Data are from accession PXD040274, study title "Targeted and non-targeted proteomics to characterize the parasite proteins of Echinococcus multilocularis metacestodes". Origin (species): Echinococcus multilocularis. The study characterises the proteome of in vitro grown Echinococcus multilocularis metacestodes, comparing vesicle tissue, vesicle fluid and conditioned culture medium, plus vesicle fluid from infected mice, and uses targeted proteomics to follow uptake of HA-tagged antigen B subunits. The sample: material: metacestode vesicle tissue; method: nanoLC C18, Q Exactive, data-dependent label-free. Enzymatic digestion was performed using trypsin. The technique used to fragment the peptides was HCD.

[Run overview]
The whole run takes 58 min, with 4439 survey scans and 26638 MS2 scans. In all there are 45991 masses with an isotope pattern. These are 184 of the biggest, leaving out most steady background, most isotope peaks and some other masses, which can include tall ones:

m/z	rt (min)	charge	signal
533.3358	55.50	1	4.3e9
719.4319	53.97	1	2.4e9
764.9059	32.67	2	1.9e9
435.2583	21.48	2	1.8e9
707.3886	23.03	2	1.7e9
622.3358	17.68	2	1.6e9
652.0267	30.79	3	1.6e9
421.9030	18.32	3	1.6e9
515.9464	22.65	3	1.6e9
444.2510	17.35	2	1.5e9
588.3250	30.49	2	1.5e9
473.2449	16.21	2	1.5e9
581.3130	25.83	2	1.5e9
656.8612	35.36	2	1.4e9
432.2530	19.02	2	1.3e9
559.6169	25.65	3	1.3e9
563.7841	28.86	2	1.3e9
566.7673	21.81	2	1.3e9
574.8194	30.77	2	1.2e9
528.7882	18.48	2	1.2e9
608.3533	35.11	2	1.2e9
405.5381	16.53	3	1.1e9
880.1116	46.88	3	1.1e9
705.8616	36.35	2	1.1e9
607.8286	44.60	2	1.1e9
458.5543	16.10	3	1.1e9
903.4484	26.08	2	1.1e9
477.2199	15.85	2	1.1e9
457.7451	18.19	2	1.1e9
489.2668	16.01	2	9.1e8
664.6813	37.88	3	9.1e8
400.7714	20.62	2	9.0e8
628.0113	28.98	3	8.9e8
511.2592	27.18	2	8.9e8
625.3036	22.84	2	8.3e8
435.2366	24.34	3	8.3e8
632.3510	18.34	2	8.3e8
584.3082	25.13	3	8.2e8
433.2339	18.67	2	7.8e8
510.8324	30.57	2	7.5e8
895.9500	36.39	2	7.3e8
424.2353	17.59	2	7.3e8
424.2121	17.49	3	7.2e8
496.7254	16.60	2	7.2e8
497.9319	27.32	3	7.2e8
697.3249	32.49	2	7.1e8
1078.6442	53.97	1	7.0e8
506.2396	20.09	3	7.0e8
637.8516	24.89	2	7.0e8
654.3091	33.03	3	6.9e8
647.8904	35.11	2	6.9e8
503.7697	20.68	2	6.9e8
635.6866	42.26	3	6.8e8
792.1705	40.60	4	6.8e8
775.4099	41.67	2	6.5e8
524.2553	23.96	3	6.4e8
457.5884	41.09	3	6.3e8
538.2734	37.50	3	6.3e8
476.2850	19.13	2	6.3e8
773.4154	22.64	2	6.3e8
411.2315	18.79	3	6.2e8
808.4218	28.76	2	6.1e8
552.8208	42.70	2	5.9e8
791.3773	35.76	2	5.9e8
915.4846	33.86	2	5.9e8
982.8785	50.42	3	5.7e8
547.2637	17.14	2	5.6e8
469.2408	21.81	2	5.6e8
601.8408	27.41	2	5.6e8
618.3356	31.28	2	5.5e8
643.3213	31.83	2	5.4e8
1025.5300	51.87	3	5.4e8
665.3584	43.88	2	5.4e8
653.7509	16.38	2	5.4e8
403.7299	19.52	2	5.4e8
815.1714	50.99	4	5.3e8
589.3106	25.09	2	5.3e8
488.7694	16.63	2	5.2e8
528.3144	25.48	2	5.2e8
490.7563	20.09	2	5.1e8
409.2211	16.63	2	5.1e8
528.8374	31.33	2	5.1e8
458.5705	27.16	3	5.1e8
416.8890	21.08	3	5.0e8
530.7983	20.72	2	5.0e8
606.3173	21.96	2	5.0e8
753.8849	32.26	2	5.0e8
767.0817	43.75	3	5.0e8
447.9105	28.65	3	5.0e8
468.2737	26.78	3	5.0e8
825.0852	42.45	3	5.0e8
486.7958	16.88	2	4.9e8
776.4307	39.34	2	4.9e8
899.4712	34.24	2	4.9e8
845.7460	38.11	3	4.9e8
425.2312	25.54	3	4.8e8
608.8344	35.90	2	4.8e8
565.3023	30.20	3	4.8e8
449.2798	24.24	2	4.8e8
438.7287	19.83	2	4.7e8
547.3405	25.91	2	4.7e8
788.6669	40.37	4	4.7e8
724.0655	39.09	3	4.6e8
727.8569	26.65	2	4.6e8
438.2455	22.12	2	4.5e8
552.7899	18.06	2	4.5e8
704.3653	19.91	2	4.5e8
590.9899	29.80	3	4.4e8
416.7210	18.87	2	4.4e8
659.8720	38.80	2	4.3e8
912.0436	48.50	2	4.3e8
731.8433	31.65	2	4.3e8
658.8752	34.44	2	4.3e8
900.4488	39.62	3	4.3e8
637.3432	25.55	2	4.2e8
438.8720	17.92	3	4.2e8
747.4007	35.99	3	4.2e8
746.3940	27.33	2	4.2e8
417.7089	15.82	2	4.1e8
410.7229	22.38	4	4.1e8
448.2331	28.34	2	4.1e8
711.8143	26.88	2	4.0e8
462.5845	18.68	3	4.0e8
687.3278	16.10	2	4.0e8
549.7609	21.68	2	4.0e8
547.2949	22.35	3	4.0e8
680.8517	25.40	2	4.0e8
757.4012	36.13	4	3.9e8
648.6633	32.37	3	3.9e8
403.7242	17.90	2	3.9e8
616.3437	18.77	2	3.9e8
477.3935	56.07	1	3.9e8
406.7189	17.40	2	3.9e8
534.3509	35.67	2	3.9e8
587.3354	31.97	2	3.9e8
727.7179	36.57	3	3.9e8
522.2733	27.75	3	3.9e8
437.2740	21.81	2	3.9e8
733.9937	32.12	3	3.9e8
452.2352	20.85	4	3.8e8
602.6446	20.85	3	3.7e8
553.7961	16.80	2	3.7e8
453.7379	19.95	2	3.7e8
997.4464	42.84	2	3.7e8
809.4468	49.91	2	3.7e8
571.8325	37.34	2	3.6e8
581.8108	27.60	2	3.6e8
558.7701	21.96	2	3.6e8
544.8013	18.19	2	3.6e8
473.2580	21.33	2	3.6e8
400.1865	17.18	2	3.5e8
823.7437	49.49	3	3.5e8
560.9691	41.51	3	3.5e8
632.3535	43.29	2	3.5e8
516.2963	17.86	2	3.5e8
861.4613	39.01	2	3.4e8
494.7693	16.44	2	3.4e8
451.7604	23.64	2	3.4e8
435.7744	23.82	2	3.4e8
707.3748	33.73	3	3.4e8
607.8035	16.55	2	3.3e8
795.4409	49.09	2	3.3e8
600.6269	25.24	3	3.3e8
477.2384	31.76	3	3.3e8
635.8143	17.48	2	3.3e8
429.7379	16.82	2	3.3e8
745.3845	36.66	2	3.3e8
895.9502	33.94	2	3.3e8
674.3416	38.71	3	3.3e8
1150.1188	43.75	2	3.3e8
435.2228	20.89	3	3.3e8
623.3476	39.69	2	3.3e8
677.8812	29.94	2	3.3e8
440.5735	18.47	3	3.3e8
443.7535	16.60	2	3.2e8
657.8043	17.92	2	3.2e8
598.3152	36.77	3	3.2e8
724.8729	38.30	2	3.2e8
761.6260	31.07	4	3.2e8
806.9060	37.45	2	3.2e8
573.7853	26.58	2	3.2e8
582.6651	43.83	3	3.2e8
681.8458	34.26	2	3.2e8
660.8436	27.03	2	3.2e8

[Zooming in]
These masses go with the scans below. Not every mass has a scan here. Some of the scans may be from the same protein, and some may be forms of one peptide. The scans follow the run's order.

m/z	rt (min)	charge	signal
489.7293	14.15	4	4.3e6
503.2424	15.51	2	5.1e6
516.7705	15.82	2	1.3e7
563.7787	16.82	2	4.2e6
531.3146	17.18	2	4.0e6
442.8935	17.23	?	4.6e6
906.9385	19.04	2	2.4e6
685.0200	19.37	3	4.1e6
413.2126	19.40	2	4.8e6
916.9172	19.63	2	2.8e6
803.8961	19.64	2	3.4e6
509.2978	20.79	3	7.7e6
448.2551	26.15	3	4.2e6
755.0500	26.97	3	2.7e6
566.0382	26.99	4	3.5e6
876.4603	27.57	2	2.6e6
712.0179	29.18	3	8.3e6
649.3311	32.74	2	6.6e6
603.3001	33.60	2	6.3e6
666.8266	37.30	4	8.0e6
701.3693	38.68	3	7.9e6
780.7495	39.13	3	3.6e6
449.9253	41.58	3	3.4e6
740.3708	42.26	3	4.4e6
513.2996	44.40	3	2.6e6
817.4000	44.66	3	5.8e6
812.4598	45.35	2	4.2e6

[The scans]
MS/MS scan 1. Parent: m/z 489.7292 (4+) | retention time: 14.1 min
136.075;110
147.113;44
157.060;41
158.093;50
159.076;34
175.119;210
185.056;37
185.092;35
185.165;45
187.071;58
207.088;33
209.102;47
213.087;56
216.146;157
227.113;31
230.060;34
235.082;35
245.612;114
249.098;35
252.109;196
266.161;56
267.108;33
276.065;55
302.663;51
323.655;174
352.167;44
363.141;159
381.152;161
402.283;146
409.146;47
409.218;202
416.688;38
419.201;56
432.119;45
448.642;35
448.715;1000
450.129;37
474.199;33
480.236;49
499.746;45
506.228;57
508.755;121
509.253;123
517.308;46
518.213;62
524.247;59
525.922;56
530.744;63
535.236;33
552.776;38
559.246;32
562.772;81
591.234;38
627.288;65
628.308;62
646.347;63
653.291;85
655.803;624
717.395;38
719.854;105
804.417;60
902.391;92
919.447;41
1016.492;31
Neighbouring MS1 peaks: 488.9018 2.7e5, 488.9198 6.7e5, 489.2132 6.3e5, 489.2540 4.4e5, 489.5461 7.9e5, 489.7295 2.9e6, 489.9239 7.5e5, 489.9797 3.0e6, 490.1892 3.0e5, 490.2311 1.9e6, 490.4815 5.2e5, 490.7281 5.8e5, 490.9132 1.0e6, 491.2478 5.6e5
Possible peptides:
- HNEHKGEIDSREDAYR (99%)
From: Spectrin alpha actinin (EmuJ_000151600, A0A087VZH0)
Peaks accounted for: 175.119 (y_1), 409.218 (y_3), 524.247 (y_4), 653.291 (y_5), 448.715 (y_7++), 506.228 (y_8++), 562.772 (y_9++), 627.288 (y_10++), 655.803 (y_11++), 719.854 (y_12++), 480.236 (y_12+++), 525.922 (y_13+++), 252.109 (b_2), 381.152 (b_3), 518.213 (b_4), 323.655 (b_5++), 352.167 (b_6++), 416.688 (b_7++), 530.744 (b_9++), 158.093 (y_1-NH3), 235.082 (b_2-NH3), 363.141 (b_3-H2O), 159.076 (GE-CO internal), 187.071 (GE internal), 249.098 (EH-H2O internal), 266.161 (HK internal), 267.108 (EH internal), 136.075 (Imm-Y)
Probably mixed in: C[Carbamidomethyl]DSSPDSAEDVRK, charge 3, m/z 489.21; its peaks: 147.113 (y_1), 276.065 (b_2), 402.283 (y_3), 450.129 (b_4), 517.308 (y_4), 804.417 (y_7), 919.447 (y_8)

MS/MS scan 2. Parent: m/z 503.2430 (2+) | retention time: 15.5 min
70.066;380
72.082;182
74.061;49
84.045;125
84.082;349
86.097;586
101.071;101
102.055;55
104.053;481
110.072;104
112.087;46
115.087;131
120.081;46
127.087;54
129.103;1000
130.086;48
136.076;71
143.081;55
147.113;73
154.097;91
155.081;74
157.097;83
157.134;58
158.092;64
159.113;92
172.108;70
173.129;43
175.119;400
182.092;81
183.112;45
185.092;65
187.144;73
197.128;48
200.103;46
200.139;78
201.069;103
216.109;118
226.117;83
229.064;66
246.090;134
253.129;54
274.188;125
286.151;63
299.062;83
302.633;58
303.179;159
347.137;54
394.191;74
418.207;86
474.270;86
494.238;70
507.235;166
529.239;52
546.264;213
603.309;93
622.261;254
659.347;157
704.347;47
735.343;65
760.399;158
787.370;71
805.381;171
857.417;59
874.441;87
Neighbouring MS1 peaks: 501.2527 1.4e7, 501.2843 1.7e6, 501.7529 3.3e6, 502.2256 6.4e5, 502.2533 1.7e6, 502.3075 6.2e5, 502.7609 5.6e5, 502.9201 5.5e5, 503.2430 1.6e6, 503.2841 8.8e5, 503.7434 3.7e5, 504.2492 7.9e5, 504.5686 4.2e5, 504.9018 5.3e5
Possible peptides:
- MNTLQNER (99%)
From: Spectrin alpha actinin (EmuJ_000151600, A0A087VZH0)
Peaks accounted for: 175.119 (y_1), 418.207 (y_3), 546.264 (y_4), 659.347 (y_5), 760.399 (y_6), 874.441 (y_7), 246.090 (b_2), 347.137 (b_3), 158.092 (y_1-NH3), 286.151 (y_2-H2O), 529.239 (y_4-NH3), 857.417 (y_7-NH3), 229.064 (b_2-NH3), 494.238 (precursor-H2O++), 74.061 (Imm-T), 84.045 (Imm-E-H2O), 86.097 (Imm-L/I), 101.071 (Imm-Q), 102.055 (Imm-E), 104.053 (Imm-M), 112.087 (Imm-R-NH3)

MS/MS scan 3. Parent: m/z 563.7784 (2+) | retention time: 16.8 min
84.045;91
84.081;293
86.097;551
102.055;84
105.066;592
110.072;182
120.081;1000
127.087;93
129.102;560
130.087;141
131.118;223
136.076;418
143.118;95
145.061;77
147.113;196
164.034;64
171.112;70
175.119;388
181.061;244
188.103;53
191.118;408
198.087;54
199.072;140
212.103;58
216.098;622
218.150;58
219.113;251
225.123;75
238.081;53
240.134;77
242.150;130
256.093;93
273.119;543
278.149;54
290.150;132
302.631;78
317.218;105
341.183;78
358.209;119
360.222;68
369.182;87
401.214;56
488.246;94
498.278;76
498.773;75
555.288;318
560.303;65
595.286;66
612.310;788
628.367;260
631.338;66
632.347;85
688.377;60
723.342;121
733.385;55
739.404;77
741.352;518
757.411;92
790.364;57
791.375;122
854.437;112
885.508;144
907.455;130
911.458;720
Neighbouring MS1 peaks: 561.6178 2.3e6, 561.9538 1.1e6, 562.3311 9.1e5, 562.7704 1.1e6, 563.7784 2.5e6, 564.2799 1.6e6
Possible peptides:
- SQGLEGPGPER (99%)
From: SANT DNA binding (EmuJ_000205400, A0A087W192)
Peaks accounted for: 175.119 (y_1), 401.214 (y_3), 555.288 (y_5), 278.149 (y_5++), 612.310 (y_6), 741.352 (y_7), 854.437 (y_8), 911.458 (y_9), 216.098 (b_2), 273.119 (b_3), 595.286 (y_6-NH3), 723.342 (y_7-H2O), 198.087 (b_2-H2O), 199.072 (b_2-NH3), 256.093 (b_3-NH3), 188.103 (a_2), 143.118 (GL-CO internal), 171.112 (GL internal), 212.103 (GPG internal), 84.045 (Imm-E-H2O), 86.097 (Imm-L/I), 102.055 (Imm-E)

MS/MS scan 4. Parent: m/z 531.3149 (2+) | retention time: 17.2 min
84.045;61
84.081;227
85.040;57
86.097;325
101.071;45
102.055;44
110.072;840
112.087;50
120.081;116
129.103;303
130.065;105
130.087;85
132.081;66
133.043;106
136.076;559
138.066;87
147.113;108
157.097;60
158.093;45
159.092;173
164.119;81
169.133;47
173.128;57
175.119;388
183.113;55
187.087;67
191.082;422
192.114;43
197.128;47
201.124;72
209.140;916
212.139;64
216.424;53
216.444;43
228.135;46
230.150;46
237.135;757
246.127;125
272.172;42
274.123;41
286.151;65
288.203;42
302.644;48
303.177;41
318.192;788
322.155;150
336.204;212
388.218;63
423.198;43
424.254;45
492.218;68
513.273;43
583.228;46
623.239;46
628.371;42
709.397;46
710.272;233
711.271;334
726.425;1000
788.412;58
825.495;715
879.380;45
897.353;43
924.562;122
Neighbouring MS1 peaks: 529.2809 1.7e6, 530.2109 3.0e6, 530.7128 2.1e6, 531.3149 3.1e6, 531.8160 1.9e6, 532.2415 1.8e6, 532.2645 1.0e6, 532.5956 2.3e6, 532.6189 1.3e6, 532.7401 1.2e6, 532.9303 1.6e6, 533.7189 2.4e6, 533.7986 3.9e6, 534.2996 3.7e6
Possible peptides:
- HVVPVAGVQR (99%)
From: SANT DNA binding (EmuJ_000205400, A0A087W192)
Peaks accounted for: 175.119 (y_1), 303.177 (y_2), 726.425 (y_7), 825.495 (y_8), 924.562 (y_9), 237.135 (b_2), 336.204 (b_3), 158.093 (y_1-NH3), 286.151 (y_2-NH3), 513.273 (y_5-NH3), 709.397 (y_7-NH3), 318.192 (b_3-H2O), 209.140 (a_2), 129.103 (GV-CO internal), 157.097 (GV internal), 169.133 (VP-CO internal), 197.128 (VP internal), 228.135 (VQ internal), 424.254 (PVAGV internal), 84.045 (Imm-Q-NH3), 101.071 (Imm-Q), 110.072 (Imm-H), 112.087 (Imm-R-NH3)

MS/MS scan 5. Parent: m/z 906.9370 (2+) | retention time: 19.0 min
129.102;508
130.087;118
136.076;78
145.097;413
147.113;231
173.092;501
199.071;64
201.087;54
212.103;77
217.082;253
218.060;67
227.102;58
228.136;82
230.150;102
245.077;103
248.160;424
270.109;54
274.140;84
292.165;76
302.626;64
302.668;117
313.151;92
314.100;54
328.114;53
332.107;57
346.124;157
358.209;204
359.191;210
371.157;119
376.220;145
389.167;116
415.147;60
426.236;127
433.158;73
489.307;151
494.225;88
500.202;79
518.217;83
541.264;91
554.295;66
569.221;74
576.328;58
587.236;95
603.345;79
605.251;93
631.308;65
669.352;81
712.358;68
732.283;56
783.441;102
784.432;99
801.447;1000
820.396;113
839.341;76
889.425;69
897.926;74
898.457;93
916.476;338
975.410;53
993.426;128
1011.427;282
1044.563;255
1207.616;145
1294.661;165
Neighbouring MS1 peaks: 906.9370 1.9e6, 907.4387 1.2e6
Possible peptides:
- TATDESYKDPTNLQTK at M+1 (99%)
From: Spectrin alpha actinin (EmuJ_000151600, A0A087VZH0)
Peaks accounted for: 147.113 (y_1), 248.160 (y_2), 376.220 (y_3), 489.307 (y_4), 603.345 (y_5), 801.447 (y_7), 916.476 (y_8), 1044.563 (y_9), 1294.661 (y_11), 712.358 (y_12++), 820.396 (y_14++), 173.092 (b_2), 274.140 (b_3), 389.167 (b_4), 1011.427 (b_9), 129.102 (y_1-H2O), 130.087 (y_1-NH3), 230.150 (y_2-H2O), 358.209 (y_3-H2O), 359.191 (y_3-NH3), 783.441 (y_7-H2O), 898.457 (y_8-H2O), 371.157 (b_4-H2O), 500.202 (b_5-H2O), 587.236 (b_6-H2O), 993.426 (b_9-H2O), 145.097 (a_2), 897.926 (precursor-NH3++), 199.071 (TD-H2O internal), 217.082 (TD internal), 228.136 (NL internal), 245.077 (DE internal), 292.165 (YK internal), 313.151 (PTN internal), 314.100 (DES-H2O internal), 328.114 (TDE-H2O internal), 332.107 (DES internal), 346.124 (TDE internal), 426.236 (PTNL internal), 433.158 (TDES internal), 494.225 (SYKD internal), 554.295 (PTNLQ internal), 136.076 (Imm-Y)

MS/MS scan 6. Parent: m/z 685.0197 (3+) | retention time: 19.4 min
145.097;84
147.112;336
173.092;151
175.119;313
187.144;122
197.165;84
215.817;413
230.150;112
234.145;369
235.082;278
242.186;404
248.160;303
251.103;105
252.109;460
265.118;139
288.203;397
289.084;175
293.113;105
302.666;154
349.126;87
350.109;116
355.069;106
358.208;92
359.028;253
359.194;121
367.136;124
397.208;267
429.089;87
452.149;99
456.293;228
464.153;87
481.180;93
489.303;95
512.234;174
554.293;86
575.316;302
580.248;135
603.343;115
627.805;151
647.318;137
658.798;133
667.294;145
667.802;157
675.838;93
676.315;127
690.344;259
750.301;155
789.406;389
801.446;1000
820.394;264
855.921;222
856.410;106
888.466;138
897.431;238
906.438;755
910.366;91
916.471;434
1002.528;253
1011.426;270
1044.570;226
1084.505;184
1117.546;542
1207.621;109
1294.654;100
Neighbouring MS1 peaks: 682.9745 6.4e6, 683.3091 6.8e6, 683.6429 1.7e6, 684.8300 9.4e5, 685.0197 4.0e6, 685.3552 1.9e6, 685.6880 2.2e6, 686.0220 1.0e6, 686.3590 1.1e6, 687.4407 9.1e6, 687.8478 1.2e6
Possible peptides:
- LKTATDESYKDPTNLQTK (99%)
From: Spectrin alpha actinin (EmuJ_000151600, A0A087VZH0)
Peaks accounted for: 147.112 (y_1), 248.160 (y_2), 489.303 (y_4), 603.343 (y_5), 801.446 (y_7), 916.471 (y_8), 1044.570 (y_9), 1207.621 (y_10), 1294.654 (y_11), 820.394 (y_14++), 906.438 (y_16++), 242.186 (b_2), 230.150 (y_2-H2O), 358.208 (y_3-H2O), 359.194 (y_3-NH3), 897.431 (y_16-H2O++), 554.293 (PTNLQ internal)

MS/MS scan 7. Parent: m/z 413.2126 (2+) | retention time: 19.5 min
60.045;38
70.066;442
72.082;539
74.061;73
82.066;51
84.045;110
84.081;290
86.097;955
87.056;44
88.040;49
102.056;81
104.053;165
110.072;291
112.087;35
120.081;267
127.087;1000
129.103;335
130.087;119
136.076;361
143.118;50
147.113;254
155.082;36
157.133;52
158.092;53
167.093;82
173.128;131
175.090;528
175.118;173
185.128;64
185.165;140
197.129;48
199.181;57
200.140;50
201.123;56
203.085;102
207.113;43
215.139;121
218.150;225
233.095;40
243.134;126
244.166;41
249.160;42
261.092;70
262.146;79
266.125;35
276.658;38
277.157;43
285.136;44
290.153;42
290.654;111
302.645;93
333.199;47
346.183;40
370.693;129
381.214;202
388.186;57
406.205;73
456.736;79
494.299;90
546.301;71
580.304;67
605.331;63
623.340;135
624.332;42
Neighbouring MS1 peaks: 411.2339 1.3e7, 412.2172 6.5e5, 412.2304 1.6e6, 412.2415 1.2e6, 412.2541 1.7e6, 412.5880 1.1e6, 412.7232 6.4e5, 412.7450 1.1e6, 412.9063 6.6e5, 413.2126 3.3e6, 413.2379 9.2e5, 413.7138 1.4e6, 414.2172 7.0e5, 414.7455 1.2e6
Possible peptides:
- AMEIYAK (99%)
From: Spectrin alpha actinin (EmuJ_000151600, A0A087VZH0)
Peaks accounted for: 147.113 (y_1), 218.150 (y_2), 381.214 (y_3), 494.299 (y_4), 623.340 (y_5), 203.085 (b_2), 129.103 (y_1-H2O), 130.087 (y_1-NH3), 200.140 (y_2-H2O), 201.123 (y_2-NH3), 605.331 (y_5-H2O), 175.090 (a_2), 84.045 (Imm-E-H2O), 84.081 (Imm-K-NH3), 86.097 (Imm-L/I), 102.056 (Imm-E), 104.053 (Imm-M), 136.076 (Imm-Y)

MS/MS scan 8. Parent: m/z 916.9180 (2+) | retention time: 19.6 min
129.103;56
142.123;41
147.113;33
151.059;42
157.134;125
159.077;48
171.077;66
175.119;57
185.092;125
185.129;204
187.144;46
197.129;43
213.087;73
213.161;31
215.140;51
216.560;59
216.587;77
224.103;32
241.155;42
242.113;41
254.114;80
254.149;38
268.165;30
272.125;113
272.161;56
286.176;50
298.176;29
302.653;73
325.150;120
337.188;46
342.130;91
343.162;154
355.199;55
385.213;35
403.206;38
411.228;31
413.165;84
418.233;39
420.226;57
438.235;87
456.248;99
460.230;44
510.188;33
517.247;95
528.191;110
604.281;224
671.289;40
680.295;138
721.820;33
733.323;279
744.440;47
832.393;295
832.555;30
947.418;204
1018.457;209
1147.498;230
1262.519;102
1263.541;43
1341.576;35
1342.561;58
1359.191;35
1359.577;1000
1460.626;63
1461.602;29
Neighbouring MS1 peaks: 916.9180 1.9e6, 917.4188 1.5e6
Possible peptides:
- IASTTPDEADVESGGGNGR (99%)
From: Expressed conserved protein (EmuJ_001095800, A0A068YLZ3)
Peaks accounted for: 175.119 (y_1), 403.206 (y_4), 460.230 (y_5), 517.247 (y_6), 604.281 (y_7), 733.323 (y_8), 832.393 (y_9), 947.418 (y_10), 1018.457 (y_11), 1147.498 (y_12), 1262.519 (y_13), 1359.577 (y_14), 680.295 (y_14++), 1460.626 (y_15), 185.129 (b_2), 272.161 (b_3), 1341.576 (y_14-H2O), 1342.561 (y_14-NH3), 671.289 (y_14-H2O++), 254.149 (b_3-H2O), 355.199 (b_4-H2O), 456.248 (b_5-H2O), 157.134 (a_2), 159.077 (AS internal), 185.092 (PD-CO internal), 213.087 (PD internal), 342.130 (PDE internal), 413.165 (PDEA internal), 528.191 (PDEAD internal)

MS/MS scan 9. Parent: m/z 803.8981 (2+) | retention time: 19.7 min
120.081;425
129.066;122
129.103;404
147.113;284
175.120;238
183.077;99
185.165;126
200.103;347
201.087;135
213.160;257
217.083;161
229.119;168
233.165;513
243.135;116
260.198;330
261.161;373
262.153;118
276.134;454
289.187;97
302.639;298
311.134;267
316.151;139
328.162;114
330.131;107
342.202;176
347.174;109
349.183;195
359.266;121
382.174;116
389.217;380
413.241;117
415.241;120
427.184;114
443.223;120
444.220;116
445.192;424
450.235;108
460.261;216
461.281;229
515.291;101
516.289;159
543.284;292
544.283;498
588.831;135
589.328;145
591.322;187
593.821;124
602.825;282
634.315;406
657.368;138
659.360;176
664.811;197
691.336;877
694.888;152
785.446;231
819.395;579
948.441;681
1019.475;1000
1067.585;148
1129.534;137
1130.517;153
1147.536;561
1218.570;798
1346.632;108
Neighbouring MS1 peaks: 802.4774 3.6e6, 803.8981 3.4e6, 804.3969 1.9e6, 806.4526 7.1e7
Possible peptides:
- IFQAQAEQGPSTSSR (99%)
From: SANT DNA binding (EmuJ_000205400, A0A087W192)
Peaks accounted for: 175.120 (y_1), 262.153 (y_2), 349.183 (y_3), 450.235 (y_4), 634.315 (y_6), 691.336 (y_7), 819.395 (y_8), 948.441 (y_9), 1019.475 (y_10), 1147.536 (y_11), 1218.570 (y_12), 1346.632 (y_13), 261.161 (b_2), 389.217 (b_3), 460.261 (b_4), 659.360 (b_6), 1129.534 (y_11-H2O), 1130.517 (y_11-NH3), 664.811 (y_13-H2O++), 443.223 (b_4-NH3), 233.165 (a_2), 183.077 (AE-H2O internal), 200.103 (QA internal), 201.087 (AE internal), 276.134 (FQ internal), 328.162 (QAQ internal), 347.174 (FQA internal), 120.081 (Imm-F)

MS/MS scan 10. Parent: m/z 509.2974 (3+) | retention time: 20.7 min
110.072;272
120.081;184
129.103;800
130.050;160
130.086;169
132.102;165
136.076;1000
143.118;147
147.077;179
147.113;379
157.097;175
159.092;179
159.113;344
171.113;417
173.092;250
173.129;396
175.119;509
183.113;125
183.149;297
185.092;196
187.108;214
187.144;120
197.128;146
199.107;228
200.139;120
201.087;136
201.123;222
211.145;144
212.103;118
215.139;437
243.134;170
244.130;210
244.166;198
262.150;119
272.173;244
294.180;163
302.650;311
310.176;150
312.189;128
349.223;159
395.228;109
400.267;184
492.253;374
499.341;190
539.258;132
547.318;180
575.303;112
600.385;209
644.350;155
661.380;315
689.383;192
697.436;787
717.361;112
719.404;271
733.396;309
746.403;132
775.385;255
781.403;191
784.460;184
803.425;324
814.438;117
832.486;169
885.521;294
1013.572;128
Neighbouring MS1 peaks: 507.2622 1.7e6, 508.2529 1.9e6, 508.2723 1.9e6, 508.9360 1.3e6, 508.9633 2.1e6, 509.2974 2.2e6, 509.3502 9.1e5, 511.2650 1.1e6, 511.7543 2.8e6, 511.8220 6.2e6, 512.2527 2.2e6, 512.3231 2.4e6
Possible peptides:
- TPITVQTSPTVKPR at M+1 (99%)
From: SANT DNA binding (EmuJ_000205400, A0A087W192)
Peaks accounted for: 175.119 (y_1), 272.173 (y_2), 400.267 (y_3), 499.341 (y_4), 600.385 (y_5), 697.436 (y_6), 349.223 (y_6++), 784.460 (y_7), 885.521 (y_8), 1013.572 (y_9), 199.107 (b_2), 312.189 (b_3), 294.180 (b_3-H2O), 395.228 (b_4-H2O), 171.113 (a_2)

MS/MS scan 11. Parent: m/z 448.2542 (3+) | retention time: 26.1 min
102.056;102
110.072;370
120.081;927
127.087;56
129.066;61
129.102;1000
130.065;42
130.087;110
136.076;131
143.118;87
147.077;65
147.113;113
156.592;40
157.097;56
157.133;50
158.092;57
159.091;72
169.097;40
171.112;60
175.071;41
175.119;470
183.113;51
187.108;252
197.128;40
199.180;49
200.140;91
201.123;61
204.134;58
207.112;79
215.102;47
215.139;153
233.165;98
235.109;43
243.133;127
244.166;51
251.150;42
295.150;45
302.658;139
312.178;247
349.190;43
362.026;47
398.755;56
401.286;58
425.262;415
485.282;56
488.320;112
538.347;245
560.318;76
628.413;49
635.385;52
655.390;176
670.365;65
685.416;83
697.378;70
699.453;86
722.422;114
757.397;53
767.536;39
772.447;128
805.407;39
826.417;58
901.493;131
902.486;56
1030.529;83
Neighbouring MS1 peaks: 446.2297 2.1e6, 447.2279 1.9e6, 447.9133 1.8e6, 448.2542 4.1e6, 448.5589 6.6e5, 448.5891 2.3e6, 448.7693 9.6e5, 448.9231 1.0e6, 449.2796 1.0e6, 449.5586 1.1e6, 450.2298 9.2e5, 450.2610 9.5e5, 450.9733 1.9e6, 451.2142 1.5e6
Possible peptides:
- AKLEESFLLHR (98%)
From: Spectrin alpha actinin (EmuJ_000151600, A0A087VZH0)
Peaks accounted for: 175.119 (y_1), 312.178 (y_2), 156.592 (y_2++), 425.262 (y_3), 538.347 (y_4), 685.416 (y_5), 772.447 (y_6), 901.493 (y_7), 1030.529 (y_8), 200.140 (b_2), 805.407 (b_7), 158.092 (y_1-NH3), 295.150 (y_2-NH3), 183.113 (b_2-NH3), 207.112 (SF-CO internal), 215.139 (LE-CO internal), 235.109 (SF internal), 243.133 (LE internal), 251.150 (LH internal), 102.056 (Imm-E), 110.072 (Imm-H), 120.081 (Imm-F)

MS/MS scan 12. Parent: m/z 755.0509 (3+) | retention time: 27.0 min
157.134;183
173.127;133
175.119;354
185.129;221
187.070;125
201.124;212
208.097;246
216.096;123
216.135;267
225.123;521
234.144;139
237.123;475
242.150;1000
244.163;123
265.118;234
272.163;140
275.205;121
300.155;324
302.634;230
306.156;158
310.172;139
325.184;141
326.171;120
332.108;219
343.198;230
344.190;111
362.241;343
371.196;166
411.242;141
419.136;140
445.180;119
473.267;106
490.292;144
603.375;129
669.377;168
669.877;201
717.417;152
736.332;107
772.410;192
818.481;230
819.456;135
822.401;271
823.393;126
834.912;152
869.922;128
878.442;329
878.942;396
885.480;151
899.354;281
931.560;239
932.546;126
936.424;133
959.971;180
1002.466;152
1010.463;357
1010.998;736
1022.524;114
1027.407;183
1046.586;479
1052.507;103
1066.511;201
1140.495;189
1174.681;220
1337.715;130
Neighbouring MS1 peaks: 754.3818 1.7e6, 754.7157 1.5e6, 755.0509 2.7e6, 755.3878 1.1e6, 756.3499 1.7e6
Possible peptides:
- LQTYSSEDYKDLTNLQSKK at M+2 (99%)
From: Spectrin alpha actinin (EmuJ_000151600, A0A087VZH0)
Peaks accounted for: 275.205 (y_2), 362.241 (y_3), 490.292 (y_4), 603.375 (y_5), 717.417 (y_6), 818.481 (y_7), 931.560 (y_8), 1046.586 (y_9), 1174.681 (y_10), 669.377 (y_11++), 834.912 (y_14++), 878.442 (y_15++), 959.971 (y_16++), 242.150 (b_2), 343.198 (b_3), 473.267 (y_4-NH3), 869.922 (y_15-NH3++), 225.123 (b_2-NH3), 325.184 (b_3-H2O), 326.171 (b_3-NH3), 332.108 (SED internal), 344.190 (QSK internal), 669.877 (y_11++ isotope), 878.942 (y_15++ isotope)

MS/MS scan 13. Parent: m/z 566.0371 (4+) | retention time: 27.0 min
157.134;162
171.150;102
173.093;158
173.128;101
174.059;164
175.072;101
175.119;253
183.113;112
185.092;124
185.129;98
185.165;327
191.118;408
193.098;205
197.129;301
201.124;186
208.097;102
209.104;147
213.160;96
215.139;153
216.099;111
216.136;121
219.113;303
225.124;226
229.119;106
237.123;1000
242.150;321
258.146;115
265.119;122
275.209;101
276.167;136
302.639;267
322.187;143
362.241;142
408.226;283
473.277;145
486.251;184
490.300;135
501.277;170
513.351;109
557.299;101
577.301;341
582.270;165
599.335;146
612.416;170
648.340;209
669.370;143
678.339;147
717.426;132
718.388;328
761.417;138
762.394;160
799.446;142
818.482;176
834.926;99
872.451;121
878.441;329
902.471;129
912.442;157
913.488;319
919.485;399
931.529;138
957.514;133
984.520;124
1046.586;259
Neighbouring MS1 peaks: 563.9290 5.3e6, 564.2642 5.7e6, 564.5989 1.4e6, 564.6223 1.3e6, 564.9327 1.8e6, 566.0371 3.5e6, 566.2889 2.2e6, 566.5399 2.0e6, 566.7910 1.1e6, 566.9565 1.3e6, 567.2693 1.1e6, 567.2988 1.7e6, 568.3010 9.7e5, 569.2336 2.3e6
Possible peptides:
- LQTYSSEDYKDLTNLQSKK (99%)
From: Spectrin alpha actinin (EmuJ_000151600, A0A087VZH0)
Peaks accounted for: 275.209 (y_2), 362.241 (y_3), 490.300 (y_4), 717.426 (y_6), 818.482 (y_7), 1046.586 (y_9), 669.370 (y_11++), 834.926 (y_14++), 878.441 (y_15++), 242.150 (b_2), 473.277 (y_4-NH3), 718.388 (y_12-NH3++), 225.124 (b_2-NH3)
Probably mixed in: FANSLLHAMK, charge 2, m/z 566.30; its peaks: 219.113 (b_2), 486.251 (y_4), 599.335 (y_5), 799.446 (y_7), 913.488 (y_8)

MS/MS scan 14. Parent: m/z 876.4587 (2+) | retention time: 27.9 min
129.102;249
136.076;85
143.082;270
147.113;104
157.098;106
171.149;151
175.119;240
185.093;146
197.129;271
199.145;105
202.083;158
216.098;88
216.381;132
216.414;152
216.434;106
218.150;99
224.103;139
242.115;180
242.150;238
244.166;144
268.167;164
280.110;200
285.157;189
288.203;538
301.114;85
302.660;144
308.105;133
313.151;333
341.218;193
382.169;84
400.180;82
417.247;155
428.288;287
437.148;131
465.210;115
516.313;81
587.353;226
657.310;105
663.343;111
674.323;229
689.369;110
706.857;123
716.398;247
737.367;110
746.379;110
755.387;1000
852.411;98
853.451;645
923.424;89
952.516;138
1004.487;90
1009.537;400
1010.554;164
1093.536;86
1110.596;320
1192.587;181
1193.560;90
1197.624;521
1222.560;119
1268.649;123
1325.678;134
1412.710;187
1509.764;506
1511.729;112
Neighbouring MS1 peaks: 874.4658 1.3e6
Possible peptides: no confident match

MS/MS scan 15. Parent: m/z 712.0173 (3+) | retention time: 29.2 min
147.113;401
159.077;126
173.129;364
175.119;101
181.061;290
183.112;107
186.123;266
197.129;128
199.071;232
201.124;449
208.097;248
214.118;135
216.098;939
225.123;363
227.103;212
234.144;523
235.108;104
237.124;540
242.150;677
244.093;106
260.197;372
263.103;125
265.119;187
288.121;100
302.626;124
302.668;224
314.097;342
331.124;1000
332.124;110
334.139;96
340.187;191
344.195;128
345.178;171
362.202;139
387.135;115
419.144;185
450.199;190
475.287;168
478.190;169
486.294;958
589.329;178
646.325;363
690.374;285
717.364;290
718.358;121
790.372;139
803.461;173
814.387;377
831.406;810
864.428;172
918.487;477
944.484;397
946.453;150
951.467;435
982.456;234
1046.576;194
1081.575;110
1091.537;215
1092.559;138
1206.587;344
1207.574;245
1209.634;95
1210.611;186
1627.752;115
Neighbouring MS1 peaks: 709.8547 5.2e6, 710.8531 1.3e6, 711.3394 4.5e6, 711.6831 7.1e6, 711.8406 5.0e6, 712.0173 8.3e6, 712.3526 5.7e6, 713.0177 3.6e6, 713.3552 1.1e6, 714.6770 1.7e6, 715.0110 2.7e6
Possible peptides:
- LQTYSSEDYKDLTNLQSK at M+1 (99%)
From: Spectrin alpha actinin (EmuJ_000151600, A0A087VZH0)
Peaks accounted for: 147.113 (y_1), 234.144 (y_2), 362.202 (y_3), 475.287 (y_4), 589.329 (y_5), 690.374 (y_6), 803.461 (y_7), 918.487 (y_8), 1046.576 (y_9), 1209.634 (y_10), 1627.752 (y_14), 814.387 (y_14++), 946.453 (y_16++), 242.150 (b_2), 344.195 (y_3-H2O), 345.178 (y_3-NH3), 718.358 (y_12-H2O++), 225.123 (b_2-NH3)

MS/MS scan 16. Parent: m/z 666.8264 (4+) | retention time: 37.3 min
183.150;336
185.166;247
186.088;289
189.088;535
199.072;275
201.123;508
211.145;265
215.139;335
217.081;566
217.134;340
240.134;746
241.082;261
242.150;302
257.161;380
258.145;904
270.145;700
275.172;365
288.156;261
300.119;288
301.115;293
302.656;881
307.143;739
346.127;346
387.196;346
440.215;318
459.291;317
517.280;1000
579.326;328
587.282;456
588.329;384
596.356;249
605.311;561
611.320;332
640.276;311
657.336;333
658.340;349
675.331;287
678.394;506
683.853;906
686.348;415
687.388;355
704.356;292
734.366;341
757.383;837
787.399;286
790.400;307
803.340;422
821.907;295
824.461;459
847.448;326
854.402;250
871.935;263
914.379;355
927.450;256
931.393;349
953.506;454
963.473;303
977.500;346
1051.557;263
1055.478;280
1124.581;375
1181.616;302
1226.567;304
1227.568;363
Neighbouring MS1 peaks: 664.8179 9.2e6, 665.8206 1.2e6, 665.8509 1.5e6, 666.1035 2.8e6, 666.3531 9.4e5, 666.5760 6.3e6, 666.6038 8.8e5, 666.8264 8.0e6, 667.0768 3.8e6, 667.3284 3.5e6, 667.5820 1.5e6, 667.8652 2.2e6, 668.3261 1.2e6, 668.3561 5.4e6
Possible peptides:
- EKEAFVTSEEFGQDLEHVEALQK at M+1 (99%)
From: Spectrin alpha actinin (EmuJ_000151600, A0A087VZH0)
Peaks accounted for: 275.172 (y_2), 459.291 (y_4), 588.329 (y_5), 824.461 (y_7), 953.506 (y_8), 1181.616 (y_10), 683.853 (y_12++), 757.383 (y_13++), 821.907 (y_14++), 258.145 (b_2), 704.356 (b_6), 257.161 (y_2-H2O), 675.331 (y_12-NH3++), 240.134 (b_2-H2O), 440.215 (b_4-H2O), 587.282 (b_5-H2O), 686.348 (b_6-H2O), 787.399 (b_7-H2O), 270.145 (VTS-H2O internal), 288.156 (VTS internal), 301.115 (GQD internal), 346.127 (SEE internal)

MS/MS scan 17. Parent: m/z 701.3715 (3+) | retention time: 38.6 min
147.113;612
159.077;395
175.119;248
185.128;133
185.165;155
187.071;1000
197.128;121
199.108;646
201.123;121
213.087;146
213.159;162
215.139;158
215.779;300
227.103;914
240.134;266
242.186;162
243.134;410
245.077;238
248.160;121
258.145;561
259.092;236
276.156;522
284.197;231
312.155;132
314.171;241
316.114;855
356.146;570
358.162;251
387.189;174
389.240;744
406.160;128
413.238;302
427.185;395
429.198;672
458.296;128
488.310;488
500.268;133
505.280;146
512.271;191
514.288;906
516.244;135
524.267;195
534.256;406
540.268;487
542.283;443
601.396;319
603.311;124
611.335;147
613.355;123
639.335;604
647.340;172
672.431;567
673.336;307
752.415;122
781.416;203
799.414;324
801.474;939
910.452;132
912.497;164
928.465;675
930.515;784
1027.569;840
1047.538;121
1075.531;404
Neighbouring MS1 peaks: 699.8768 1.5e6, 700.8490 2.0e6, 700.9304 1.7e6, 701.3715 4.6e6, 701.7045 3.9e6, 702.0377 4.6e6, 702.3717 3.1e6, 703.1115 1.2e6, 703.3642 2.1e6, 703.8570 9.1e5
Possible peptides:
- ADELLKEEFPEEALVIEK (99%)
From: Spectrin alpha actinin (EmuJ_000151600, A0A087VZH0)
Peaks accounted for: 147.113 (y_1), 276.156 (y_2), 389.240 (y_3), 488.310 (y_4), 601.396 (y_5), 672.431 (y_6), 801.474 (y_7), 930.515 (y_8), 1027.569 (y_9), 514.288 (y_9++), 187.071 (b_2), 316.114 (b_3), 429.198 (b_4), 542.283 (b_5), 799.414 (b_7), 928.465 (b_8), 1075.531 (b_9), 258.145 (y_2-H2O), 912.497 (y_8-H2O), 505.280 (y_9-H2O++), 524.267 (b_5-H2O), 781.416 (b_7-H2O), 910.452 (b_8-H2O), 159.077 (a_2), 1047.538 (a_9), 185.128 (AL internal), 185.165 (LV-CO internal), 199.108 (PE-CO internal), 213.159 (LV internal), 215.139 (EL-CO internal), 227.103 (PE internal), 242.186 (LK internal), 243.134 (EL internal), 245.077 (DE internal), 259.092 (EE internal), 284.197 (ALV internal), 314.171 (EAL internal), 356.146 (PEE internal), 358.162 (DEL internal), 387.189 (KEE internal), 406.160 (EEF internal), 413.238 (EALV internal), 427.185 (PEEA internal), 500.268 (LKEE internal), 534.256 (KEEF internal), 540.268 (PEEAL internal), 639.335 (PEEALV internal)

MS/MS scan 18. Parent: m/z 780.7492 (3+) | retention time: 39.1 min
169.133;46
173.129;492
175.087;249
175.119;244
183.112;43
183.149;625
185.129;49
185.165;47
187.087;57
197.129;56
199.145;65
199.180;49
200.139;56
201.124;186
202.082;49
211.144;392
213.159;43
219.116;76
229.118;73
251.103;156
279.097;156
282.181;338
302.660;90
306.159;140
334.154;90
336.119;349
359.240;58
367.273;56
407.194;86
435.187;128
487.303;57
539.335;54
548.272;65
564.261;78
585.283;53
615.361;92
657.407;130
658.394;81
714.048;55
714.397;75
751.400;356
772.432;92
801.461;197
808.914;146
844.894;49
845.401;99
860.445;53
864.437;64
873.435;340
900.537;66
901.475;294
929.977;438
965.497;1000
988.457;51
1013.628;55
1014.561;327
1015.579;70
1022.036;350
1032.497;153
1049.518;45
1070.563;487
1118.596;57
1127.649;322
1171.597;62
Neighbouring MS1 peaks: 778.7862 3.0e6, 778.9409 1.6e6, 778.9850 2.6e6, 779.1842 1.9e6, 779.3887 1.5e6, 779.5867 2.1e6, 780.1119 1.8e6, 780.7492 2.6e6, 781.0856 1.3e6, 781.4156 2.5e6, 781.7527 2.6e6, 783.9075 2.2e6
Possible peptides:
- SIPLAIEDC[Carbamidomethyl]GRDLVSVQALQR (99%)
From: Spectrin alpha actinin (EmuJ_000151600, A0A087VZH0)
Peaks accounted for: 175.119 (y_1), 487.303 (y_4), 615.361 (y_5), 801.461 (y_7), 751.400 (y_13++), 808.914 (y_14++), 873.435 (y_15++), 929.977 (y_16++), 965.497 (y_17++), 1022.036 (y_18++), 1070.563 (y_19++), 714.048 (y_19+++), 201.124 (b_2), 864.437 (y_15-H2O++), 1118.596 (y_20-NH3++), 183.112 (b_2-H2O), 173.129 (a_2), 183.149 (IP-CO internal), 185.129 (LA internal), 185.165 (LV-CO internal), 211.144 (IP internal), 213.159 (LV internal), 229.118 (DL internal), 282.181 (PLA internal)
Probably mixed in: DYGVLIEDQGIALR, charge 2, m/z 781.41; its peaks: 279.097 (b_2), 336.119 (b_3), 359.240 (y_3), 435.187 (b_4), 548.272 (b_5), 657.407 (y_6), 772.432 (y_7), 901.475 (y_8), 1014.561 (y_9), 1127.649 (y_10)

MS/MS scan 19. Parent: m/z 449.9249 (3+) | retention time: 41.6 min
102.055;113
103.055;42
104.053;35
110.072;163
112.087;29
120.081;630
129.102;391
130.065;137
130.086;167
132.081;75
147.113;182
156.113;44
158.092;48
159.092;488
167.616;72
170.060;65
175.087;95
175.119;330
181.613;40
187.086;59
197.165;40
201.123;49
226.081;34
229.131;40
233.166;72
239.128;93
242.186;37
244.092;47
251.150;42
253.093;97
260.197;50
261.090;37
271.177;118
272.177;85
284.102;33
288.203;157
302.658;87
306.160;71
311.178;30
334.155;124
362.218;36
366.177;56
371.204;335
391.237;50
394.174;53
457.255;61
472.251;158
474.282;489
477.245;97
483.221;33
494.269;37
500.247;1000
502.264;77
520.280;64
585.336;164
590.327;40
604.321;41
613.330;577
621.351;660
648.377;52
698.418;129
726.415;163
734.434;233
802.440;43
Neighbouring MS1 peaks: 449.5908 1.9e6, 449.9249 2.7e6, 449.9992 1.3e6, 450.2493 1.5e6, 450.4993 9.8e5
Possible peptides:
- RVDEILFWIR at M+1 (99%)
From: Spectrin alpha actinin (EmuJ_000151600, A0A087VZH0)
Peaks accounted for: 175.119 (y_1), 288.203 (y_2), 474.282 (y_3), 621.351 (y_4), 311.178 (y_4++), 734.434 (y_5), 371.204 (b_3), 500.247 (b_4), 613.330 (b_5), 726.415 (b_6), 158.092 (y_1-NH3), 271.177 (y_2-NH3), 457.255 (y_3-NH3), 229.131 (y_3-NH3++), 604.321 (y_4-NH3), 120.081 (b_2-NH3++), 483.221 (b_4-NH3), 472.251 (a_4), 585.336 (a_5), 698.418 (a_6), 306.160 (FW-CO internal), 334.155 (FW internal), 102.055 (Imm-E), 112.087 (Imm-R-NH3), 159.092 (Imm-W)

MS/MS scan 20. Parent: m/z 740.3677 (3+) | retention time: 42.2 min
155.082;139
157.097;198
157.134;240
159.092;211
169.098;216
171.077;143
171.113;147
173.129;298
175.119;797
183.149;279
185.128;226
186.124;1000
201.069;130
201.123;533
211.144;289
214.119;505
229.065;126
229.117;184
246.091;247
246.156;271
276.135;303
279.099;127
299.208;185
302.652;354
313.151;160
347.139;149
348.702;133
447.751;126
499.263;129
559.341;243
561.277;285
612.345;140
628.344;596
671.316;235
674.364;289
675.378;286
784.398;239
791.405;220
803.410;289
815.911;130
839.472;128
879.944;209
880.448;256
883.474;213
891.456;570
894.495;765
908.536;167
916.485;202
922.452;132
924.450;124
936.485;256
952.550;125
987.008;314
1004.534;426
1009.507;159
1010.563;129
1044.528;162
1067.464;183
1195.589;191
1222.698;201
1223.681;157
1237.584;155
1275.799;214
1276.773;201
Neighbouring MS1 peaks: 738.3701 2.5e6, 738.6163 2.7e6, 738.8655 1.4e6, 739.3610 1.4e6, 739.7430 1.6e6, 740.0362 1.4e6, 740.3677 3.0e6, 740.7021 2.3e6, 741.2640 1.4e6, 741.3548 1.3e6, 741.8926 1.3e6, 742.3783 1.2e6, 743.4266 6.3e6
Possible peptides:
- MNTLQNERDSLLELWEAR at M+1 (99%)
From: Spectrin alpha actinin (EmuJ_000151600, A0A087VZH0)
Peaks accounted for: 175.119 (y_1), 246.156 (y_2), 561.277 (y_4), 674.364 (y_5), 803.410 (y_6), 916.485 (y_7), 815.911 (y_13++), 879.944 (y_14++), 936.485 (y_15++), 987.008 (y_16++), 246.091 (b_2), 347.139 (b_3), 922.452 (b_15++), 229.065 (b_2-NH3), 159.092 (Imm-W), 880.448 (y_14++ isotope)

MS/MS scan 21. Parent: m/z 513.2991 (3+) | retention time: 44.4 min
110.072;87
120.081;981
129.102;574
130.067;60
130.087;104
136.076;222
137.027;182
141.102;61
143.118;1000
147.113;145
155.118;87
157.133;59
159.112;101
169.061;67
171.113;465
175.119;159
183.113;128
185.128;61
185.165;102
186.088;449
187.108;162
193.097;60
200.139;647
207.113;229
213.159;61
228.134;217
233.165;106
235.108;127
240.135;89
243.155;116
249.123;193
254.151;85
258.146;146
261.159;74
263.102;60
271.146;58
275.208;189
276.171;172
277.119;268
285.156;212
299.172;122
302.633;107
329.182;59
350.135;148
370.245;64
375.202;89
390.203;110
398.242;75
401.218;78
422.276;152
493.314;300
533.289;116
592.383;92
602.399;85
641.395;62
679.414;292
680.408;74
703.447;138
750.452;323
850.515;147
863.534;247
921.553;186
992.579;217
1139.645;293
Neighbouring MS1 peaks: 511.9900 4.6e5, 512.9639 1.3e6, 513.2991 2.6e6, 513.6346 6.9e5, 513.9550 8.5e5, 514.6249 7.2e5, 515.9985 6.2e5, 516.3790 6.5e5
Possible peptides:
- VANIFELASVAFKK at M+1 (99%)
From: SANT DNA binding (EmuJ_000205400, A0A087W192)
Peaks accounted for: 147.113 (y_1), 275.208 (y_2), 422.276 (y_3), 493.314 (y_4), 592.383 (y_5), 679.414 (y_6), 750.452 (y_7), 863.534 (y_8), 992.579 (y_9), 1139.645 (y_10), 171.113 (b_2), 285.156 (b_3), 398.242 (b_4), 129.102 (y_1-H2O), 130.087 (y_1-NH3), 143.118 (a_2), 370.245 (a_4), 157.133 (LA-CO internal), 159.112 (SV-CO internal), 185.128 (LA internal), 186.088 (AN internal), 187.108 (SV internal), 200.139 (NI-CO internal), 228.134 (NI internal), 233.165 (IF-CO internal), 240.135 (ASV-H2O internal), 249.123 (FE-CO internal), 258.146 (ASV internal), 261.159 (IF internal), 276.171 (FK internal), 277.119 (FE internal), 299.172 (ANI internal), 329.182 (ASVA internal), 375.202 (NIF internal), 390.203 (IFE internal), 120.081 (Imm-F)

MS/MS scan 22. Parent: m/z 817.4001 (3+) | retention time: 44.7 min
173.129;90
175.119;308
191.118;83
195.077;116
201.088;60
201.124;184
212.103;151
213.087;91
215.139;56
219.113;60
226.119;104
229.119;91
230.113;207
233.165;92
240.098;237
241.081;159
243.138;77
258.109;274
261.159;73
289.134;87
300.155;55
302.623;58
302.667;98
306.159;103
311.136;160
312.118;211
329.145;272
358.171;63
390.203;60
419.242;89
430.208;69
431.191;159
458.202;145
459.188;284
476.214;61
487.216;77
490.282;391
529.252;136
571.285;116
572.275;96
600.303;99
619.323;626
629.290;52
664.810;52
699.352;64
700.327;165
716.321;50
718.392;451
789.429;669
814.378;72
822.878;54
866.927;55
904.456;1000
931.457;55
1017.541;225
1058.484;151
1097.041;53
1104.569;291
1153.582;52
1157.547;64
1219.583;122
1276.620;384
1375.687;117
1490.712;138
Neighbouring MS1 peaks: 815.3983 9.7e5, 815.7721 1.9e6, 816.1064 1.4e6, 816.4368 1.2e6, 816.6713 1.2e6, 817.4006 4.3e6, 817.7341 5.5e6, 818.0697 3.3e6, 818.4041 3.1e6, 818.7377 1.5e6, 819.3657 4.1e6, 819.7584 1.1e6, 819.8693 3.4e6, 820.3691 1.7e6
Possible peptides:
- QEAFLENKDVGDSLDAVEALMR (99%)
From: Spectrin alpha actinin (EmuJ_000151600, A0A087VZH0)
Peaks accounted for: 175.119 (y_1), 306.159 (y_2), 419.242 (y_3), 490.282 (y_4), 619.323 (y_5), 718.392 (y_6), 789.429 (y_7), 904.456 (y_8), 1017.541 (y_9), 1104.569 (y_10), 1276.620 (y_12), 1375.687 (y_13), 1490.712 (y_14), 866.927 (y_16++), 931.457 (y_17++), 1097.041 (y_20++), 258.109 (b_2), 329.145 (b_3), 476.214 (b_4), 289.134 (y_2-NH3), 240.098 (b_2-H2O), 241.081 (b_2-NH3), 311.136 (b_3-H2O), 312.118 (b_3-NH3), 458.202 (b_4-H2O), 459.188 (b_4-NH3), 571.285 (b_5-H2O), 572.275 (b_5-NH3), 700.327 (b_6-H2O), 814.378 (b_7-H2O), 1058.484 (b_9-NH3), 529.252 (b_9-H2O++), 1157.547 (b_10-NH3), 664.810 (b_12-H2O++), 822.878 (b_15-NH3++), 230.113 (a_2), 173.129 (SL-CO internal), 191.118 (AF-CO internal), 201.088 (EA internal), 201.124 (SL internal), 219.113 (AF internal), 229.119 (LD internal), 233.165 (FL-CO internal), 261.159 (FL internal), 300.155 (LDA internal), 358.171 (NKD internal), 390.203 (FLE internal), 487.216 (ENKD internal)

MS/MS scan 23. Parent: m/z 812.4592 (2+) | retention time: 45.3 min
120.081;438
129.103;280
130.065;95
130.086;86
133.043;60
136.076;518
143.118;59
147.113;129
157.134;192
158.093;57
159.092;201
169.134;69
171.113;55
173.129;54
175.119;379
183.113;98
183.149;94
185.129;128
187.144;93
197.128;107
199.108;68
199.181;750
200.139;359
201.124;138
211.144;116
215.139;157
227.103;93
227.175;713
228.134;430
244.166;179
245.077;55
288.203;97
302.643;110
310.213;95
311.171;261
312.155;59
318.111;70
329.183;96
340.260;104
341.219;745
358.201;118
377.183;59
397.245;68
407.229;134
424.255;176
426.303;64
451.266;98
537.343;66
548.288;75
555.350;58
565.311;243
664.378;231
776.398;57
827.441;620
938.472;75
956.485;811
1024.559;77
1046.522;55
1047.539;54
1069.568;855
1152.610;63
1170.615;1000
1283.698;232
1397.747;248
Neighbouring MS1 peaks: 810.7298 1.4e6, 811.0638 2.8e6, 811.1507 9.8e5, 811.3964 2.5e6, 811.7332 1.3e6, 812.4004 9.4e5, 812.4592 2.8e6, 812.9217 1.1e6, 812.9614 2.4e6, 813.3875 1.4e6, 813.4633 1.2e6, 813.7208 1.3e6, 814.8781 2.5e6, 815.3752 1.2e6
Possible peptides:
- LLNLTLEYVNYLR (99%)
From: Spectrin alpha actinin (EmuJ_000151600, A0A087VZH0)
Peaks accounted for: 175.119 (y_1), 288.203 (y_2), 451.266 (y_3), 565.311 (y_4), 664.378 (y_5), 827.441 (y_6), 956.485 (y_7), 1069.568 (y_8), 1170.615 (y_9), 1283.698 (y_10), 1397.747 (y_11), 227.175 (b_2), 341.219 (b_3), 555.350 (b_5), 158.093 (y_1-NH3), 548.288 (y_4-NH3), 938.472 (y_7-H2O), 1152.610 (y_9-H2O), 537.343 (b_5-H2O), 199.181 (a_2), 187.144 (LT-CO internal), 197.128 (LT-H2O internal), 200.139 (LN-CO internal), 215.139 (LT internal), 228.134 (LN internal), 311.171 (NLT-H2O internal), 329.183 (NLT internal), 377.183 (YVN internal), 136.076 (Imm-Y)

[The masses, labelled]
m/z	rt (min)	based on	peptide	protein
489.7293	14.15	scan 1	HNEHKGEIDSREDAYR	Spectrin alpha actinin (A0A087VZH0)
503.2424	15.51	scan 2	MNTLQNER	Spectrin alpha actinin (A0A087VZH0)
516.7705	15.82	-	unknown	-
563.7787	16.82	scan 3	SQGLEGPGPER	SANT DNA binding (A0A087W192)
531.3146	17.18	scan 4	HVVPVAGVQR	SANT DNA binding (A0A087W192)
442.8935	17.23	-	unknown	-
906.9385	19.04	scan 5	TATDESYKDPTNLQTK at M+1	Spectrin alpha actinin (A0A087VZH0)
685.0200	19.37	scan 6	LKTATDESYKDPTNLQTK	Spectrin alpha actinin (A0A087VZH0)
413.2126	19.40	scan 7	AMEIYAK	Spectrin alpha actinin (A0A087VZH0)
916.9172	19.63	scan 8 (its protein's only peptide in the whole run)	IASTTPDEADVESGGGNGR	Expressed conserved protein (A0A068YLZ3) (rests on one peptide)
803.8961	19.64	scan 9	IFQAQAEQGPSTSSR	SANT DNA binding (A0A087W192)
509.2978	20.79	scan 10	TPITVQTSPTVKPR at M+1	SANT DNA binding (A0A087W192)
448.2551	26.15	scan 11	AKLEESFLLHR	Spectrin alpha actinin (A0A087VZH0)
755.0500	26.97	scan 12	LQTYSSEDYKDLTNLQSKK at M+2	Spectrin alpha actinin (A0A087VZH0)
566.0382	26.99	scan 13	LQTYSSEDYKDLTNLQSKK	Spectrin alpha actinin (A0A087VZH0)
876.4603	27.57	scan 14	unknown	-
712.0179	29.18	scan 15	LQTYSSEDYKDLTNLQSK at M+1	Spectrin alpha actinin (A0A087VZH0)
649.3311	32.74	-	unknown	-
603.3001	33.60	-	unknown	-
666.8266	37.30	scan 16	EKEAFVTSEEFGQDLEHVEALQK at M+1	Spectrin alpha actinin (A0A087VZH0)
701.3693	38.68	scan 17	ADELLKEEFPEEALVIEK	Spectrin alpha actinin (A0A087VZH0)
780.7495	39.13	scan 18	SIPLAIEDC[Carbamidomethyl]GRDLVSVQALQR	Spectrin alpha actinin (A0A087VZH0)
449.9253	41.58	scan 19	RVDEILFWIR at M+1	Spectrin alpha actinin (A0A087VZH0)
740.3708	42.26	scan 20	MNTLQNERDSLLELWEAR at M+1	Spectrin alpha actinin (A0A087VZH0)
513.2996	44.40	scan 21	VANIFELASVAFKK at M+1	SANT DNA binding (A0A087W192)
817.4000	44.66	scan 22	QEAFLENKDVGDSLDAVEALMR	Spectrin alpha actinin (A0A087VZH0)
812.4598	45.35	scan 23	LLNLTLEYVNYLR	Spectrin alpha actinin (A0A087VZH0)

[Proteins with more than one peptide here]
- Scans 1, 2, 5, 6, 7, 11, 12, 13, 15, 16, 17, 18, 19, 20, 22 and 23: 15 peptides of Spectrin alpha actinin (EmuJ_000151600, A0A087VZH0). These scans cover residues 80-98, 160-205, 221-245, 291-311, 371-381, 419-434, 458-475, 502-523 and 609-626 of its 2430 residues.
- Scans 3, 4, 9, 10 and 21: 5 peptides of SANT DNA binding (EmuJ_000205400, A0A087W192). These scans cover residues 7-20, 30-44, 85-95 and 177-200 of its 271 residues.